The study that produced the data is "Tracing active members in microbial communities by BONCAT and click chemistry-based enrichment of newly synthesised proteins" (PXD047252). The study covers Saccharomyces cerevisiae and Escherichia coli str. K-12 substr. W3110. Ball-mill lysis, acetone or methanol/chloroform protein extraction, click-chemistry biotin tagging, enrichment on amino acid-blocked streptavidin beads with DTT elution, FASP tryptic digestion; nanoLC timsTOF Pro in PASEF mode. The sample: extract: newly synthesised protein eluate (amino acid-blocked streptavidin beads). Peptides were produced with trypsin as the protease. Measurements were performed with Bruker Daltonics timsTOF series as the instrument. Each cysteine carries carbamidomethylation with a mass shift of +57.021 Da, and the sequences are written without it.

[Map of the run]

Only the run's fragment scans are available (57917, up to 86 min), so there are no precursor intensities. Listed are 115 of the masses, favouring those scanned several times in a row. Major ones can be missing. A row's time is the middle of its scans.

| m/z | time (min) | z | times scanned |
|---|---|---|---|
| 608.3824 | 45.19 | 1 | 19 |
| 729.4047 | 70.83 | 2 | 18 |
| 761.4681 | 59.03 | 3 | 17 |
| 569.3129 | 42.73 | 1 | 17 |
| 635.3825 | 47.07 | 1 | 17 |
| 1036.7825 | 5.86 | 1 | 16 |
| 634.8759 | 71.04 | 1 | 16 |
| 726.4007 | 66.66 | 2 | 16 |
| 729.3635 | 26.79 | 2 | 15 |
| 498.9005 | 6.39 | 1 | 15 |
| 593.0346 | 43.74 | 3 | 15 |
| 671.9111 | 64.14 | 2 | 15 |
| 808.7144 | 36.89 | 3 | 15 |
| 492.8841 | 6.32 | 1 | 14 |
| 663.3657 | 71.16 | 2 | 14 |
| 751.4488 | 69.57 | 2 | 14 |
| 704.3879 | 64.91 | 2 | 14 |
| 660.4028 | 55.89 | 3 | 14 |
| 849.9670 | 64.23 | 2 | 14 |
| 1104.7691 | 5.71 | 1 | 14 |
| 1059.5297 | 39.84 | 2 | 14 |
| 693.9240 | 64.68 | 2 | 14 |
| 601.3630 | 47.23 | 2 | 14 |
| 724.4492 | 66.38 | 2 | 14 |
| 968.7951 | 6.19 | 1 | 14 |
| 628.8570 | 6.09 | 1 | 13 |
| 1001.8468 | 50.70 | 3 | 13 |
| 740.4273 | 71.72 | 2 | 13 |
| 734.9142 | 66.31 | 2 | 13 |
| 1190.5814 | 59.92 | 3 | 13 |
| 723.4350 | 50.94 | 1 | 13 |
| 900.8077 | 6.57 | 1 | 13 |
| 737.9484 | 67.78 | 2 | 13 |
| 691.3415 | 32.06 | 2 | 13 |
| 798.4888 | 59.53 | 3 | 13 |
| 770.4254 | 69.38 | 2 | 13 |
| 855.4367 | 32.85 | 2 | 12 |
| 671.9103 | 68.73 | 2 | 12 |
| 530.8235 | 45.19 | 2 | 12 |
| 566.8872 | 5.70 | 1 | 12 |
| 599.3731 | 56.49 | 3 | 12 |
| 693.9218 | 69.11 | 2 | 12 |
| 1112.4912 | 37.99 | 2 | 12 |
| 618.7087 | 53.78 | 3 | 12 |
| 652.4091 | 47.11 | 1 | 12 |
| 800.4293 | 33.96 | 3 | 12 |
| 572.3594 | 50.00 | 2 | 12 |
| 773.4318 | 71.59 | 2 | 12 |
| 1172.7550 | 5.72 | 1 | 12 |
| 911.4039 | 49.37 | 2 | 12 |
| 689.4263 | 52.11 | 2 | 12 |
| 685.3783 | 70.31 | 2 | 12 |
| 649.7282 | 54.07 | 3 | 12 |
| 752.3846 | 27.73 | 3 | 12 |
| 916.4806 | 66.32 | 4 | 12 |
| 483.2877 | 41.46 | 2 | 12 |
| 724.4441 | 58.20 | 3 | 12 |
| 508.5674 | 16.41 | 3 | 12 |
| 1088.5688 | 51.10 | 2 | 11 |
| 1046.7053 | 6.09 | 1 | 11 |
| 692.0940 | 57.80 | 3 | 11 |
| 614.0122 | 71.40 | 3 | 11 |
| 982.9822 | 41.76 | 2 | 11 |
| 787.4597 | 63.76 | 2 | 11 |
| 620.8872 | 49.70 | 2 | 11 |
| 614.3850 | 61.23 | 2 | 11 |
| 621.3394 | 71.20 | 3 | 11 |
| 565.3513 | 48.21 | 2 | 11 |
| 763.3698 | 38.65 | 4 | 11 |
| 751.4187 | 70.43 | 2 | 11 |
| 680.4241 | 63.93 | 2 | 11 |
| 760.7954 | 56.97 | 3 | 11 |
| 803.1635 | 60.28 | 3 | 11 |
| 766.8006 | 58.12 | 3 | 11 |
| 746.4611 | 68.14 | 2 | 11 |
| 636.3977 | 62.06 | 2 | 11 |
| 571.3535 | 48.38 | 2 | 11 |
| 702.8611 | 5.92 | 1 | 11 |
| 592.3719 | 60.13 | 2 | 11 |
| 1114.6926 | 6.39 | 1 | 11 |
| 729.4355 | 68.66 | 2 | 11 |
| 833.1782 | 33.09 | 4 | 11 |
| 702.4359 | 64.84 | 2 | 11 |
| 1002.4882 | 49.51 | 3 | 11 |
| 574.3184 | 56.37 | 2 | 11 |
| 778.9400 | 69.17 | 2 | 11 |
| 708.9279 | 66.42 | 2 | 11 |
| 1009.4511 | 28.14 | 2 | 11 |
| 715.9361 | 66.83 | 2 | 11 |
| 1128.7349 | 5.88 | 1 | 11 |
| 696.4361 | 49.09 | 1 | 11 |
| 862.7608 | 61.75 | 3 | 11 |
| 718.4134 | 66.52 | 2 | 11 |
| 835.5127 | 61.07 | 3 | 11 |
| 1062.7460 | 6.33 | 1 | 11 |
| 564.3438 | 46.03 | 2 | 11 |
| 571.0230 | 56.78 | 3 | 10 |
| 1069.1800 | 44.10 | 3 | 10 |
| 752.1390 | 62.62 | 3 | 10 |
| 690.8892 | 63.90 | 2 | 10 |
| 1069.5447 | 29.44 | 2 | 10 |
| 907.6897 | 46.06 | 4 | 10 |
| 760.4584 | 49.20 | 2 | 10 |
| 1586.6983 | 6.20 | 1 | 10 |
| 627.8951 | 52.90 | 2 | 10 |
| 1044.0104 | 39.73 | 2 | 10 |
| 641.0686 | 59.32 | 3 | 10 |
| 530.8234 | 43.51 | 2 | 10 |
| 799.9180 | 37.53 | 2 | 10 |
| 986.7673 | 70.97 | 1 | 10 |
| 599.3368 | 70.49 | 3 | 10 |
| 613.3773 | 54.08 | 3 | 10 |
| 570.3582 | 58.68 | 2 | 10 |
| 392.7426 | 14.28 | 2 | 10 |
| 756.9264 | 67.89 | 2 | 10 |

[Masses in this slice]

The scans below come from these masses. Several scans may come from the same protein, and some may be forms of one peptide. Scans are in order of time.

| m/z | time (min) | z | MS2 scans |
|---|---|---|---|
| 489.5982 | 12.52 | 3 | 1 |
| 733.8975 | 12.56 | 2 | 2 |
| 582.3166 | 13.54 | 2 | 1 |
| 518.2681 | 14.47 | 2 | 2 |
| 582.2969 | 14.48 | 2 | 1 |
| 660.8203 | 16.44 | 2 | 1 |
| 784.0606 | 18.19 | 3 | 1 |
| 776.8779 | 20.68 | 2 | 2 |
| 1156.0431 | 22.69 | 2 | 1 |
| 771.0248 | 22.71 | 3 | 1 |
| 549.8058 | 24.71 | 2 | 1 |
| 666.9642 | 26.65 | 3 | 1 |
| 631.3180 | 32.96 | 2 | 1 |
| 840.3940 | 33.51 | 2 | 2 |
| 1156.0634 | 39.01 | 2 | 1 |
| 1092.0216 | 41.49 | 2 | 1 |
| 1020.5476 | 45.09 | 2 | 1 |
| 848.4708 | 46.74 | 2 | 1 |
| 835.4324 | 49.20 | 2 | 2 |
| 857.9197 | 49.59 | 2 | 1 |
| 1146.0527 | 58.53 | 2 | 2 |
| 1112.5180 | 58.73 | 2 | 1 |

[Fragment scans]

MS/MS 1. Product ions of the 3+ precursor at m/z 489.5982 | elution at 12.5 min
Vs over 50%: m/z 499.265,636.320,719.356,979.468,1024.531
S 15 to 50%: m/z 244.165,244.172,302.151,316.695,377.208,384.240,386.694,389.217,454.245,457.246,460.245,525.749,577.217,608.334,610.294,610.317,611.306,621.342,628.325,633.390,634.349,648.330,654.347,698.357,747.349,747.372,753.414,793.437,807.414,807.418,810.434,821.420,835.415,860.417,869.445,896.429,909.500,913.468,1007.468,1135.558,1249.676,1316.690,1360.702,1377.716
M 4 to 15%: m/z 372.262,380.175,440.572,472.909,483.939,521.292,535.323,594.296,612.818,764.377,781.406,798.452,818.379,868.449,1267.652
Sequences that fit: {"AQDVQRHPYKPK": "90%"}
Fragment matches: {"y2+": 244.17, "y5++": 316.70, "y3+": 372.26, "y4+": 535.32, "y10++": 634.35, "b6+": 698.36, "a7+": 807.42, "b7+": 835.42, "y10-H2O+": 1249.68}

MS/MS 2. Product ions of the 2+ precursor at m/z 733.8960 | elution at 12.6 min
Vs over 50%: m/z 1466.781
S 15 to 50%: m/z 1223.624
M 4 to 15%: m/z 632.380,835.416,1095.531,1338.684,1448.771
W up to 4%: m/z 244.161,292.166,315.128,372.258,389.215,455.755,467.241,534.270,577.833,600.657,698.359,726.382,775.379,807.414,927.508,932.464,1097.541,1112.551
The same neutral mass as scan 1, at another charge and at about the same time. Shared peaks include that scan's b6+, b7+, y2+ and y3+.
Sequences that fit: {"AQDVQRHPYKPK": "99%"}
Fragment matches: {"y2+": 244.16, "b3+": 315.13, "y3+": 372.26, "int. PYK": 389.22, "y5+": 632.38, "b6+": 698.36, "a7+": 807.41, "b7+": 835.42, "b8+": 932.46, "b9+": 1095.53, "b10+": 1223.62, "parent+": 1466.78}

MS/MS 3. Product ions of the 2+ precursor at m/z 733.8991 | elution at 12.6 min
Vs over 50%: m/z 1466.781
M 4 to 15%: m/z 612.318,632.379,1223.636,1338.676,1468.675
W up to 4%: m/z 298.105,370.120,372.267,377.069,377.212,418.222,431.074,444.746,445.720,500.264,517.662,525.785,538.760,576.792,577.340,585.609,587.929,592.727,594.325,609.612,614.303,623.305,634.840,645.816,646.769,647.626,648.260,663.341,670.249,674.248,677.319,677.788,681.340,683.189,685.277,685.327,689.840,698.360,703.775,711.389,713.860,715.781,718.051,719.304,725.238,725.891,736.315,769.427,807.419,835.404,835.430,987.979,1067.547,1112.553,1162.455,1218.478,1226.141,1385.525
Same precursor as scan 2 and at about the same time. Recurring here: scan 2's b6+, b7+, b10+, y3+ and y5+.
Sequences that fit: {"AQDVQRHPYKPK": "90%"}
Fragment matches: {"b3-NH3+": 298.11, "y3+": 372.27, "b10++": 612.32, "y5+": 632.38, "b6-NH3+": 681.34, "b6+": 698.36, "y6+": 769.43, "b7+": 835.40, "b10+": 1223.64}

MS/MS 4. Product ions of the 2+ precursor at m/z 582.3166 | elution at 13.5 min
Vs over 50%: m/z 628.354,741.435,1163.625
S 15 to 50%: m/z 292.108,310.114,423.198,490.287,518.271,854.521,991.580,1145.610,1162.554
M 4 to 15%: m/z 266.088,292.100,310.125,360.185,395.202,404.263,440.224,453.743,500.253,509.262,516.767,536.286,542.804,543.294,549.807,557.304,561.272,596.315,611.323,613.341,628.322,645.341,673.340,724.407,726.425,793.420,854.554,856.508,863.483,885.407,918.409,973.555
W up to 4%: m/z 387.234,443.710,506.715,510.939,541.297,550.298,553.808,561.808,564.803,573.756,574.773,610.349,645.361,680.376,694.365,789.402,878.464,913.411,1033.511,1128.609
Sequences that fit: {"GDHLLHSTRK": "99%"}
Fragment matches: {"b3-H2O+": 292.10, "b3+": 310.11, "y3-NH3+": 387.23, "a4+": 395.20, "y3+": 404.26, "b4+": 423.20, "b9-H2O++": 500.25, "b9++": 509.26, "b5-H2O+": 518.27, "b5+": 536.29, "y9++": 553.81, "y5-H2O+": 610.35, "y5-NH3+": 611.32, "y5+": 628.35, "b6+": 673.34, "y6-NH3+": 724.41, "y6+": 741.44, "y7+": 854.52, "y8+": 991.58, "parent+": 1163.63}

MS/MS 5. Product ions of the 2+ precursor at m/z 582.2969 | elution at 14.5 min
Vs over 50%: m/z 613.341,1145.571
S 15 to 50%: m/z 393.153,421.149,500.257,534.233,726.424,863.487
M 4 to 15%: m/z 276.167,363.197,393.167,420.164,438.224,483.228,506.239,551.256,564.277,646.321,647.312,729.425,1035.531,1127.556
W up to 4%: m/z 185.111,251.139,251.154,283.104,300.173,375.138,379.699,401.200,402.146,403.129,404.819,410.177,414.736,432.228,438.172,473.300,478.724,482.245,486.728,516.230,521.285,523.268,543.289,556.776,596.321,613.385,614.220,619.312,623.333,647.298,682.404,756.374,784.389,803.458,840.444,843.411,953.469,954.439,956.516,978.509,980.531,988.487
Sequences that fit: {"QGDHLLHSTR": "99%"}
Fragment matches: {"y2+": 276.17, "b3-H2O+": 283.10, "y3+": 363.20, "b7++": 401.20, "a4+": 410.18, "b4-H2O+": 420.16, "b4-NH3+": 421.15, "b4+": 438.17, "y4-H2O+": 482.25, "y4-NH3+": 483.23, "b9-NH3++": 486.73, "y4+": 500.26, "b5-NH3+": 534.23, "b5+": 551.26, "y5+": 613.34, "b6-NH3+": 647.31, "y6+": 726.42, "y7+": 863.49, "y8+": 978.51, "y9+": 1035.53}

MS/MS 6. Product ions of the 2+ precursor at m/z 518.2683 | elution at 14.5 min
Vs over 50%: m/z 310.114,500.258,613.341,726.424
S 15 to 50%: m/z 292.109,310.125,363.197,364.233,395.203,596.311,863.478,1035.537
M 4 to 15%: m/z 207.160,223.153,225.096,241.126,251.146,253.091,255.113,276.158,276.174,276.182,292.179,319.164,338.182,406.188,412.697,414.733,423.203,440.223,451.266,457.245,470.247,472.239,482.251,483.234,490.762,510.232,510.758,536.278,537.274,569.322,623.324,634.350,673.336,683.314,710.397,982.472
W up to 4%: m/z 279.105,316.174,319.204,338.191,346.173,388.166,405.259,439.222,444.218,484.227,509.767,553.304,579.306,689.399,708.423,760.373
Compared with scan 5, the neutral mass is about 128.06 Da lighter. Recurring here: scan 5's y3+, y4+, y5+, y6+ and y7+. Shifted by that mass: scan 5's b4+ to 310.11 (b3+ here), b5+ to 423.20 (b4+ here).
Sequences that fit: {"GDHLLHSTR": "99%"}
Fragment matches: {"int. HS": 225.10, "int. DH": 253.09, "b3-H2O+": 292.11, "b3+": 310.11, "int. LHS": 338.18, "y3-NH3+": 346.17, "y3+": 363.20, "int. HLL": 364.23, "a4+": 395.20, "b4+": 423.20, "int. LLHS": 451.27, "y4-H2O+": 482.25, "y4-NH3+": 483.23, "y4+": 500.26, "b5+": 536.28, "y5-NH3+": 596.31, "y5+": 613.34, "b6+": 673.34, "y6-H2O+": 708.42, "y6+": 726.42, "b7+": 760.37, "y7+": 863.48, "parent+": 1035.54}

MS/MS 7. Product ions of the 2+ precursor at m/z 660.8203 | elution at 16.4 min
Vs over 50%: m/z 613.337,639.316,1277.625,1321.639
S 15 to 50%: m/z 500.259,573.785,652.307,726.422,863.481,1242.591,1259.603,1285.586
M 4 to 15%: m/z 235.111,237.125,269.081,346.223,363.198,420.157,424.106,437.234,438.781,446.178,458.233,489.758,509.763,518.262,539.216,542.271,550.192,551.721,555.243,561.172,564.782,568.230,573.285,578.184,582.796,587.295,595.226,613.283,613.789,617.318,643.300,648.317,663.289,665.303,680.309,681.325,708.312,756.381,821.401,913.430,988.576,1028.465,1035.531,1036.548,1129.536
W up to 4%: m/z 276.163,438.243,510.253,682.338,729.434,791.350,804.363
Compared with scan 5, the neutral mass is about 157.05 Da heavier. Recurring here: that scan's y2+, y3+, y4+, y5+, y6+, y7+ and y9+. Shifted by that mass: that scan's b4+ to 595.23 (b5+ here), b5+ to 708.31 (b6+ here).
Sequences that fit: {"(+43.01)-NQGDHLLHSTR": "70%", "something unlisted": "30%"}
Fragment matches: {"y2+": 276.16, "y3+": 363.20, "y8++": 489.76, "y4+": 500.26, "y9-NH3++": 509.76, "y9++": 518.26, "y10-H2O++": 573.29, "y10-NH3++": 573.79, "b5-NH3+": 578.18, "b5+": 595.23, "y5+": 613.34, "parent-NH3++": 652.31, "a6+": 680.31, "b6+": 708.31, "y6+": 726.42, "b7-NH3+": 804.36, "b7+": 821.40, "y7+": 863.48, "b9-NH3+": 1028.47, "y9+": 1035.53}

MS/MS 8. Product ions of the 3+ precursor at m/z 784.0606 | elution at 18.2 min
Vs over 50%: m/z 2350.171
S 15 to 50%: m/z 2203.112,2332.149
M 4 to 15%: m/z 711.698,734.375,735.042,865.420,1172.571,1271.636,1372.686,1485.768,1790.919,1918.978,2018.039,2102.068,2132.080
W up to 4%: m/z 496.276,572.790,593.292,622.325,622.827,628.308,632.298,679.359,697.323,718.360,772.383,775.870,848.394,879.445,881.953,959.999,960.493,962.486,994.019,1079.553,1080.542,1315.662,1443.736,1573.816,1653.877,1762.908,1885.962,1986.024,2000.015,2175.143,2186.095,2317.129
Sequences that fit: {"M(+15.99)IIRYGGGNHGVAEYLENGRK": "90%"}
Fragment matches: {"y14++": 772.38, "b16-H2O++": 865.42, "y9+": 1079.55, "b11+": 1172.57, "b12+": 1271.64, "y12+": 1372.69, "b20-H2O+": 2186.10, "y20+": 2203.11, "parent+": 2350.17}

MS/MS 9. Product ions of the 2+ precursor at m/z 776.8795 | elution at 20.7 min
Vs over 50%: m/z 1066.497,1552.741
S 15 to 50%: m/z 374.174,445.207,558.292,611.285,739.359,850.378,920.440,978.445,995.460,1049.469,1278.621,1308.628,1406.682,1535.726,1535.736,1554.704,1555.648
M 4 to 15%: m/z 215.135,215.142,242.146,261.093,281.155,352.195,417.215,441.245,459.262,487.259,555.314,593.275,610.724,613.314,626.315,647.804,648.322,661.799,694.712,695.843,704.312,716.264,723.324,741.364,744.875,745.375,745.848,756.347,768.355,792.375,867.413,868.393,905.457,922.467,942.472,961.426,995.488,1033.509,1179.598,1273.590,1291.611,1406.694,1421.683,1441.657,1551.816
Sequences that fit: {"LMEIAQQQHAQQQ": "99%"}
Fragment matches: {"b3+": 374.17, "int. IAQQ": 441.25, "a4+": 459.26, "b4+": 487.26, "b5+": 558.29, "y5+": 611.29, "y6+": 739.36, "parent-NH3++": 768.36, "y7-NH3+": 850.38, "y7+": 867.41, "b8+": 942.47, "y8-NH3+": 978.45, "y8+": 995.46, "y9-NH3+": 1049.47, "y9+": 1066.50, "y10+": 1179.60, "b11+": 1278.62, "y11-NH3+": 1291.61, "y11+": 1308.63, "b12+": 1406.68, "y12-H2O+": 1421.68}

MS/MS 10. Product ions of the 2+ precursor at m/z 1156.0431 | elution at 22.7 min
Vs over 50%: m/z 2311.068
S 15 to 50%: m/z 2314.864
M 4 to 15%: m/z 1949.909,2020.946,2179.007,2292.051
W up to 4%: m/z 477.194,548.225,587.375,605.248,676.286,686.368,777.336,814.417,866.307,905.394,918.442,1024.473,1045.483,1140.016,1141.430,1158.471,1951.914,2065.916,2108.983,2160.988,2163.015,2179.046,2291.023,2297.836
Sequences that fit: {"LMEIAQQQHAQQQTAGADASAN": "90%"}
Fragment matches: {"y5+": 477.19, "y6+": 548.23, "y7+": 605.25, "y8+": 676.29, "y9+": 777.34, "b7+": 814.42, "y10+": 905.39, "b20-H2O++": 1045.48, "b18+": 1949.91, "b19+": 2020.95, "b21-H2O+": 2160.99, "b21+": 2179.01, "parent+": 2311.07}

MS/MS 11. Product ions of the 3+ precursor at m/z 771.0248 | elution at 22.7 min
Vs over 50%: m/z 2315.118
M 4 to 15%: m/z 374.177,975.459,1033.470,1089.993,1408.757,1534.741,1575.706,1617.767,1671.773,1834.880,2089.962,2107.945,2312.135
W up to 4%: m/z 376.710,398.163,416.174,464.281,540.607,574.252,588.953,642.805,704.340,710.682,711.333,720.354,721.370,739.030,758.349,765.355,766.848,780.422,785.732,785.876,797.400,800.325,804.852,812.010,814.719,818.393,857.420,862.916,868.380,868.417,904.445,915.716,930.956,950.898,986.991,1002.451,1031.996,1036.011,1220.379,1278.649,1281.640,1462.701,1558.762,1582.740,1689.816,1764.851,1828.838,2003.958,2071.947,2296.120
Sequences that fit: {"LMEIAQQQHAQQQTAGADASAN": "75%", "something unlisted": "25%"}
Fragment matches: {"b3+": 374.18, "parent-NH3+++": 765.36, "b7-NH3+": 797.40, "y16-NH3++": 804.85, "b14++": 818.39, "y17-H2O++": 868.38, "b18++": 975.46, "b19-NH3++": 1002.45, "y11+": 1033.47, "b21++": 1089.99, "b11+": 1278.65, "b13+": 1534.74, "b14-H2O+": 1617.77, "b15-NH3+": 1689.82, "b17+": 1834.88, "b19-NH3+": 2003.96, "b20-H2O+": 2089.96, "b20+": 2107.95}

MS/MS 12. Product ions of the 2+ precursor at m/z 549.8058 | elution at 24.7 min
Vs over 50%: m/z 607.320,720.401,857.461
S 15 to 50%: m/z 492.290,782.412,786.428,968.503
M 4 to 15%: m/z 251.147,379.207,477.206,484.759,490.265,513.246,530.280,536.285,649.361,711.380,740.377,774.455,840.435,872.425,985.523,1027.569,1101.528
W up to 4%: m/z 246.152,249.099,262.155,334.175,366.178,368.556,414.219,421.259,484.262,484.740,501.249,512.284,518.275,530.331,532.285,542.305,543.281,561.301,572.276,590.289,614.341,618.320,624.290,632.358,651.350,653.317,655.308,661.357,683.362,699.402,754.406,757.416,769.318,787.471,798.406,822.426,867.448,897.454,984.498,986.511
Sequences that fit: {"LQHIDFVRA": "99%"}
Fragment matches: {"y2+": 246.15, "int. HI": 251.15, "int. HID": 366.18, "b3+": 379.21, "y8-H2O++": 484.26, "b4+": 492.29, "int. HIDF": 513.25, "b5-NH3+": 590.29, "b5+": 607.32, "y6+": 720.40, "y7-NH3+": 840.44, "y7+": 857.46, "y8-NH3+": 968.50, "y8+": 985.52}

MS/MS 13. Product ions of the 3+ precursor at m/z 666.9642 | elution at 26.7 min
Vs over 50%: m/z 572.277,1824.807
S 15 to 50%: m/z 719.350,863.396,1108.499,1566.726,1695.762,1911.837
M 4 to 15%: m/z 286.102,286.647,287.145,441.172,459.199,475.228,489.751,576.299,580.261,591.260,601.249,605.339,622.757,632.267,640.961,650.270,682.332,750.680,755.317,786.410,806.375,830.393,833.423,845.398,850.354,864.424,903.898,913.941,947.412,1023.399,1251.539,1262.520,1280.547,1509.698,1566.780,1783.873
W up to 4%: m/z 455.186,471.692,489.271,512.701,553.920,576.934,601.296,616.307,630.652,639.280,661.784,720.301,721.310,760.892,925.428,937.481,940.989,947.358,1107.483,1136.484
Sequences that fit: {"SSEEGFRDDIGSFPNGER": "99%"}
Fragment matches: {"b3-H2O+": 286.10, "y5++": 286.65, "y4+": 475.23, "y5+": 572.28, "b12-NH3++": 632.27, "y6+": 719.35, "y7+": 806.38, "y8-H2O+": 845.40, "y8+": 863.40, "y17-H2O++": 947.41, "b9+": 1023.40, "b10+": 1136.48, "b12-H2O+": 1262.52, "b12+": 1280.55, "y13+": 1509.70, "y14+": 1566.73, "y15+": 1695.76, "y16+": 1824.81, "y17+": 1911.84}

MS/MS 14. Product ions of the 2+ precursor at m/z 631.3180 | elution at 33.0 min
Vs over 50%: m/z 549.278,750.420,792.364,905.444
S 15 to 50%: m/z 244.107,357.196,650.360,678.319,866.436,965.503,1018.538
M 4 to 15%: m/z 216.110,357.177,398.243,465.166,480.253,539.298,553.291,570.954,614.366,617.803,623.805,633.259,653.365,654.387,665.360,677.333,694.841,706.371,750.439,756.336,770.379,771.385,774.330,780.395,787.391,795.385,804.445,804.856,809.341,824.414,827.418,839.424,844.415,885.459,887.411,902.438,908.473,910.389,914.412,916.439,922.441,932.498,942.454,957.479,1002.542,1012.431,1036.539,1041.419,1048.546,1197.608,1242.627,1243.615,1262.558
Sequences that fit: {"GWLLNEPNYR": "99%"}
Fragment matches: {"a2+": 216.11, "b2+": 244.11, "int. LNE": 357.18, "b3+": 357.20, "y4+": 549.28, "y5+": 678.32, "y6+": 792.36, "y7+": 905.44, "y8+": 1018.54}

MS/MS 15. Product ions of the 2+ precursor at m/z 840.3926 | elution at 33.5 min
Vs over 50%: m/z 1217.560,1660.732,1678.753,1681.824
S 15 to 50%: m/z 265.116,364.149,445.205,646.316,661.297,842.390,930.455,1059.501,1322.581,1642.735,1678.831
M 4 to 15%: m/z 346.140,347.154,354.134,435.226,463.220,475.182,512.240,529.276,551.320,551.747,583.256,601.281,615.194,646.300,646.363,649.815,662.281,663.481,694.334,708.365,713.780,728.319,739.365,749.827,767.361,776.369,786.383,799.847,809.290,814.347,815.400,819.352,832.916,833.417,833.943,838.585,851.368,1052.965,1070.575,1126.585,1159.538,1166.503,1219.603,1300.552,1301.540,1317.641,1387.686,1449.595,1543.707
Sequences that fit: {"EYAVGTESYELGFSK": "90%"}
Fragment matches: {"a2+": 265.12, "b3-H2O+": 346.14, "b3+": 364.15, "a4+": 435.23, "b4-H2O+": 445.21, "b4+": 463.22, "y5+": 551.32, "y12-H2O++": 649.82, "y13++": 694.33, "y14-NH3++": 767.36, "b8-H2O+": 819.35, "y8+": 930.46, "y9+": 1059.50, "y11+": 1217.56, "y13+": 1387.69}

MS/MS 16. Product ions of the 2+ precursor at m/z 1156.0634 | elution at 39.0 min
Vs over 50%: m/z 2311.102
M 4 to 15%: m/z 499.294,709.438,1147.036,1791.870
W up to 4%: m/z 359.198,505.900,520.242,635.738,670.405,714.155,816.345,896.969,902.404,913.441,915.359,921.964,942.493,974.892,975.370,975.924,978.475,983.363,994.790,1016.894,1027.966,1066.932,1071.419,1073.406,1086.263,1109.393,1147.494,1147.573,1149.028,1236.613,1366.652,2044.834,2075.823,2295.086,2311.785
Sequences that fit: {"QDLYPESLEGDEPEPLPQVR": "60%", "something unlisted": "40%"}
Fragment matches: {"y4+": 499.29, "b4+": 520.24, "y6+": 709.44, "b7-NH3+": 816.35, "parent-H2O++": 1147.04, "y11+": 1236.61, "y16+": 1791.87, "parent+": 2311.10}

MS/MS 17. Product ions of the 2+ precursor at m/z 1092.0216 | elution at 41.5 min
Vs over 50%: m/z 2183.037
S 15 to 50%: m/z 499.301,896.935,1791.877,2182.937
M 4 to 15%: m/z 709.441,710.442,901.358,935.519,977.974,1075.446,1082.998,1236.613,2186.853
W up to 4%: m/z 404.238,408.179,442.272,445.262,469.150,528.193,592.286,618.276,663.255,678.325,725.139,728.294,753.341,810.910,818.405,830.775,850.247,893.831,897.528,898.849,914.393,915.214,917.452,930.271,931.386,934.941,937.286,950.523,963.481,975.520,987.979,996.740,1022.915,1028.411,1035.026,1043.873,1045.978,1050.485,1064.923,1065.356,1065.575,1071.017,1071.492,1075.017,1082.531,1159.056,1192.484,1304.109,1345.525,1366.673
Sequences that fit: {"DLYPESLEGDEPEPLPQVR": "85%", "something unlisted": "15%"}
Fragment matches: {"y4+": 499.30, "b5+": 618.28, "y6+": 709.44, "b7+": 818.41, "y8+": 935.52, "y17++": 977.97, "y11+": 1236.61, "y16+": 1791.88}

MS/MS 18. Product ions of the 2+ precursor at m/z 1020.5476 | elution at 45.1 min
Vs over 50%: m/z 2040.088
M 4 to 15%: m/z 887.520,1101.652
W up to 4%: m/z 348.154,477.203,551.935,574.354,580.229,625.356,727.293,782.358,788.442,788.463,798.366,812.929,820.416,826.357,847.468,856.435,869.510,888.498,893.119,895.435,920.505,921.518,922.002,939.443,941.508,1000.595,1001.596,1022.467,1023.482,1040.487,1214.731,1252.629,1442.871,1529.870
Sequences that fit: {"AEFYSEVLTIVVDGKEIK": "99%"}
Fragment matches: {"b3+": 348.15, "y5+": 574.35, "b5-H2O+": 580.23, "b6+": 727.29, "y7+": 788.44, "a7+": 798.37, "b7+": 826.36, "y8-H2O+": 869.51, "y8+": 887.52, "y16++": 920.51, "b8+": 939.44, "y9+": 1000.60, "y9+ isotope": 1001.60, "b9-H2O+": 1022.47, "b9+": 1040.49, "y10+": 1101.65, "y11+": 1214.73, "b11+": 1252.63, "y14+": 1529.87, "parent+": 2040.09}

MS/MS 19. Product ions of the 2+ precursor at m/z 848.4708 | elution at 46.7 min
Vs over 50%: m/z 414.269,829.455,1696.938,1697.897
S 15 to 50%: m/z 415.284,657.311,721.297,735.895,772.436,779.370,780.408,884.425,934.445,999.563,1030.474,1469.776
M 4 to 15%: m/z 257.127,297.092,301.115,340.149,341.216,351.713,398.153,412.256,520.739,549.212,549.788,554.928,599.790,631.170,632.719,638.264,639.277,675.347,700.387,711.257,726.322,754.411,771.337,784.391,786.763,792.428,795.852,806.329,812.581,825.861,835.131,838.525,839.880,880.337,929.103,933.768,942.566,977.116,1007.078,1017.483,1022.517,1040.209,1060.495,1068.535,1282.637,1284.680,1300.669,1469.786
Sequences that fit: {"ILGLGDQGIGGMGIPIGK": "90%"}
Fragment matches: {"int. GDQ": 301.12, "int. LGLG": 341.22, "y4+": 414.27, "b8+": 754.41, "y8+": 772.44, "y9+": 829.46, "y11+": 999.56, "y14-NH3+": 1282.64, "y16+": 1469.78}

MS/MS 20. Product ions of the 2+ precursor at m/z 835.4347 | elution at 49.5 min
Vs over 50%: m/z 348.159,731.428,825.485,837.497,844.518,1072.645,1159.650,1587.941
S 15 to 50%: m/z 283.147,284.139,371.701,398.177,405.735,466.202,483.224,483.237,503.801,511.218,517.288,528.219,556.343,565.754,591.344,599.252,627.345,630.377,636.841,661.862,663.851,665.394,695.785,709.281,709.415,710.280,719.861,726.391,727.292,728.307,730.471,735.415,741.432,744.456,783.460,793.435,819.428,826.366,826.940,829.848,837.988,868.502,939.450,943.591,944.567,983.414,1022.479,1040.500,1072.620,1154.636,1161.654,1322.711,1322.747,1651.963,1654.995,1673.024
Against scan 18, the neutral mass is about 370.23 Da lighter. Shared peaks include scan 18's b3+, b6+, b7+, b8+ and b9+. Shifted by that mass: that scan's y8+ to 517.29 (y5+ here), y9+ to 630.38 (y6+ here), y10+ to 731.43 (y7+ here), y11+ to 844.52 (y8+ here), y14+ to 1159.65 (y11+ here).
Sequences that fit: {"AEFYSEVLTIVVDGK": "99%"}
Fragment matches: {"b3+": 348.16, "a4+": 483.22, "b4+": 511.22, "y5+": 517.29, "y6+": 630.38, "y12++": 661.86, "b6-H2O+": 709.28, "y13-H2O++": 726.39, "b6+": 727.29, "y7+": 731.43, "b7+": 826.37, "parent-NH3++": 826.94, "y8+": 844.52, "b8+": 939.45, "y9+": 943.59, "b9-H2O+": 1022.48, "b9+": 1040.50, "y10+": 1072.62, "y11+": 1159.65, "y12+": 1322.71}

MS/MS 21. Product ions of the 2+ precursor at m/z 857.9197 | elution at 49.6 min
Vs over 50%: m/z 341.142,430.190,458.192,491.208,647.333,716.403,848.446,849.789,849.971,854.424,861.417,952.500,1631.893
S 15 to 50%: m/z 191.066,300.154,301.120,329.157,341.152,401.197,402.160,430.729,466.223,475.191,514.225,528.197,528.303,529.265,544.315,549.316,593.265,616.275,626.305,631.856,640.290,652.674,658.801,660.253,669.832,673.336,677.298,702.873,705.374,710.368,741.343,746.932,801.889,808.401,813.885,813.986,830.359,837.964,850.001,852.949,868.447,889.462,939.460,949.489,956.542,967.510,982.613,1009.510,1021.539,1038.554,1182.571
Sequences that fit: {"VEATPQDIIAWTEGNA": "99%"}
Fragment matches: {"b3+": 300.15, "b4+": 401.20, "int. TEGN": 402.16, "y5+": 491.21, "b6+": 626.31, "y6-NH3+": 660.25, "y6+": 677.30, "b7+": 741.34, "b8+": 854.42, "y8+": 861.42, "b9-H2O+": 949.49, "b9+": 967.51, "b10-NH3+": 1021.54, "b10+": 1038.55}

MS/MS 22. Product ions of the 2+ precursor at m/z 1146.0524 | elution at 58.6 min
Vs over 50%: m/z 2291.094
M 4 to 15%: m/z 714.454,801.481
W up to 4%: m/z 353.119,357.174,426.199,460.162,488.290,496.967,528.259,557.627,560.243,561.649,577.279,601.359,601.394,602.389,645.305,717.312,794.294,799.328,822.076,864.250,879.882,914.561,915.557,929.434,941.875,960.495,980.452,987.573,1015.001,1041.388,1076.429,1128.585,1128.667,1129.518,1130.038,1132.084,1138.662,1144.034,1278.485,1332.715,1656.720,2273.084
Sequences that fit: {"ENLSDWDTDSDVLSLLDVVR": "90%"}
Fragment matches: {"b3+": 357.17, "b4-H2O+": 426.20, "y4+": 488.29, "y5+": 601.36, "y6+": 714.45, "y7+": 801.48, "y8+": 914.56, "b9+": 1076.43, "y10+": 1128.67, "b11+": 1278.49}

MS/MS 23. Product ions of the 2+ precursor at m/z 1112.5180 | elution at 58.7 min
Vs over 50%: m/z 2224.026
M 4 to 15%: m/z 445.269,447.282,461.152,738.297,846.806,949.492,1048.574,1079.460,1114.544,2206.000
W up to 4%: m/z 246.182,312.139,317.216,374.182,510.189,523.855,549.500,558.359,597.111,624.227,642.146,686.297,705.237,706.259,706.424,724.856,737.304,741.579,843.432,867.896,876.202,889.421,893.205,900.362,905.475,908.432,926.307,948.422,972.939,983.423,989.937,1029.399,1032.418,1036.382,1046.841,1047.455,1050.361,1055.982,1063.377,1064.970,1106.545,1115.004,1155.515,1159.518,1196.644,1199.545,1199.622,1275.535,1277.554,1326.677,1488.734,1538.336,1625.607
Sequences that fit: {"ITDDEYYEFVDEFIQAVK": "90%"}
Fragment matches: {"y2+": 246.18, "y3+": 317.22, "y4+": 445.27, "y5+": 558.36, "b6+": 737.30, "b7+": 900.36, "y8+": 949.49, "b8+": 1029.40, "y17-NH3++": 1047.46, "y9+": 1048.57, "y17++": 1055.98, "b10+": 1275.54, "parent+": 2224.03}

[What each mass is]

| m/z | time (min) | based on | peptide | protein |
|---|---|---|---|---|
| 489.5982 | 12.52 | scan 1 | AQDVQRHPYKPK | rplY |
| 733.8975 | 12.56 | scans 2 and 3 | AQDVQRHPYKPK | rplY |
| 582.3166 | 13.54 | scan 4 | GDHLLHSTRK | dnaK |
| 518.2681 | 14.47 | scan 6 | GDHLLHSTR | dnaK |
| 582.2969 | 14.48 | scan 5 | QGDHLLHSTR | dnaK |
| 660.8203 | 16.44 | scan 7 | (+43.01)-NQGDHLLHSTR (uncertain) | dnaK, if the peptide is right |
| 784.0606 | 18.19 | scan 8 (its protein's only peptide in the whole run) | M(+15.99)IIRYGGGNHGVAEYLENGRK | Relaxase (A0A223HH69) (rests on one peptide) |
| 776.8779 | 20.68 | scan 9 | LMEIAQQQHAQQQ | dnaK |
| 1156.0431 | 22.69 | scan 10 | LMEIAQQQHAQQQTAGADASAN | dnaK |
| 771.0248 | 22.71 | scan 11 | LMEIAQQQHAQQQTAGADASAN (uncertain) | dnaK, if the peptide is right |
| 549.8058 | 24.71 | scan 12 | LQHIDFVRA | rplY |
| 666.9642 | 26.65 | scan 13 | SSEEGFRDDIGSFPNGER | ompT |
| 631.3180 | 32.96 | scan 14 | GWLLNEPNYR | ompT |
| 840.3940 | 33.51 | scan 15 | EYAVGTESYELGFSK | nudE |
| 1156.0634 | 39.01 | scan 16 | QDLYPESLEGDEPEPLPQVR (uncertain) | nudE, if the peptide is right |
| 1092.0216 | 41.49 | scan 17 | DLYPESLEGDEPEPLPQVR | nudE |
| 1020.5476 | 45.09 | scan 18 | AEFYSEVLTIVVDGKEIK | rplY |
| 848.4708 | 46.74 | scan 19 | ILGLGDQGIGGMGIPIGK | maeA |
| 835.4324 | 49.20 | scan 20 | AEFYSEVLTIVVDGK | rplY |
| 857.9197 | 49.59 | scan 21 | VEATPQDIIAWTEGNA | maeA |
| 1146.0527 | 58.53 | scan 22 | ENLSDWDTDSDVLSLLDVVR | maeA |
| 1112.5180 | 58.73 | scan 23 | ITDDEYYEFVDEFIQAVK | maeA |

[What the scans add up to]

- Scans 1, 2, 3, 12, 18 and 20: 4 peptides of Large ribosomal subunit protein bL25 (rplY, Q8XE69). These scans cover residues 54-71 and 74-94 of its 94 residues.
- Scans 4, 5, 6, 9 and 10: 5 peptides of Chaperone protein DnaK (dnaK, P0A6Z0). These scans cover residues 538-548 and 598-619 of its 638 residues. Scans 7 and 11 may belong here too.
- Scans 13 and 14: 2 peptides of Protease 7 (ompT, P09169). These scans cover residues 138-147 and 171-188 of its 317 residues.
- Scans 15 and 17: 2 peptides of ADP compounds hydrolase NudE (nudE, P45799). These scans cover residues 65-79 and 131-149 of its 186 residues. Scan 16 may belong here too.
- Scans 19, 21, 22 and 23: 4 peptides of NAD-dependent malic enzyme (maeA, P26616). These scans cover residues 158-175, 218-235, 360-379 and 423-438 of its 565 residues.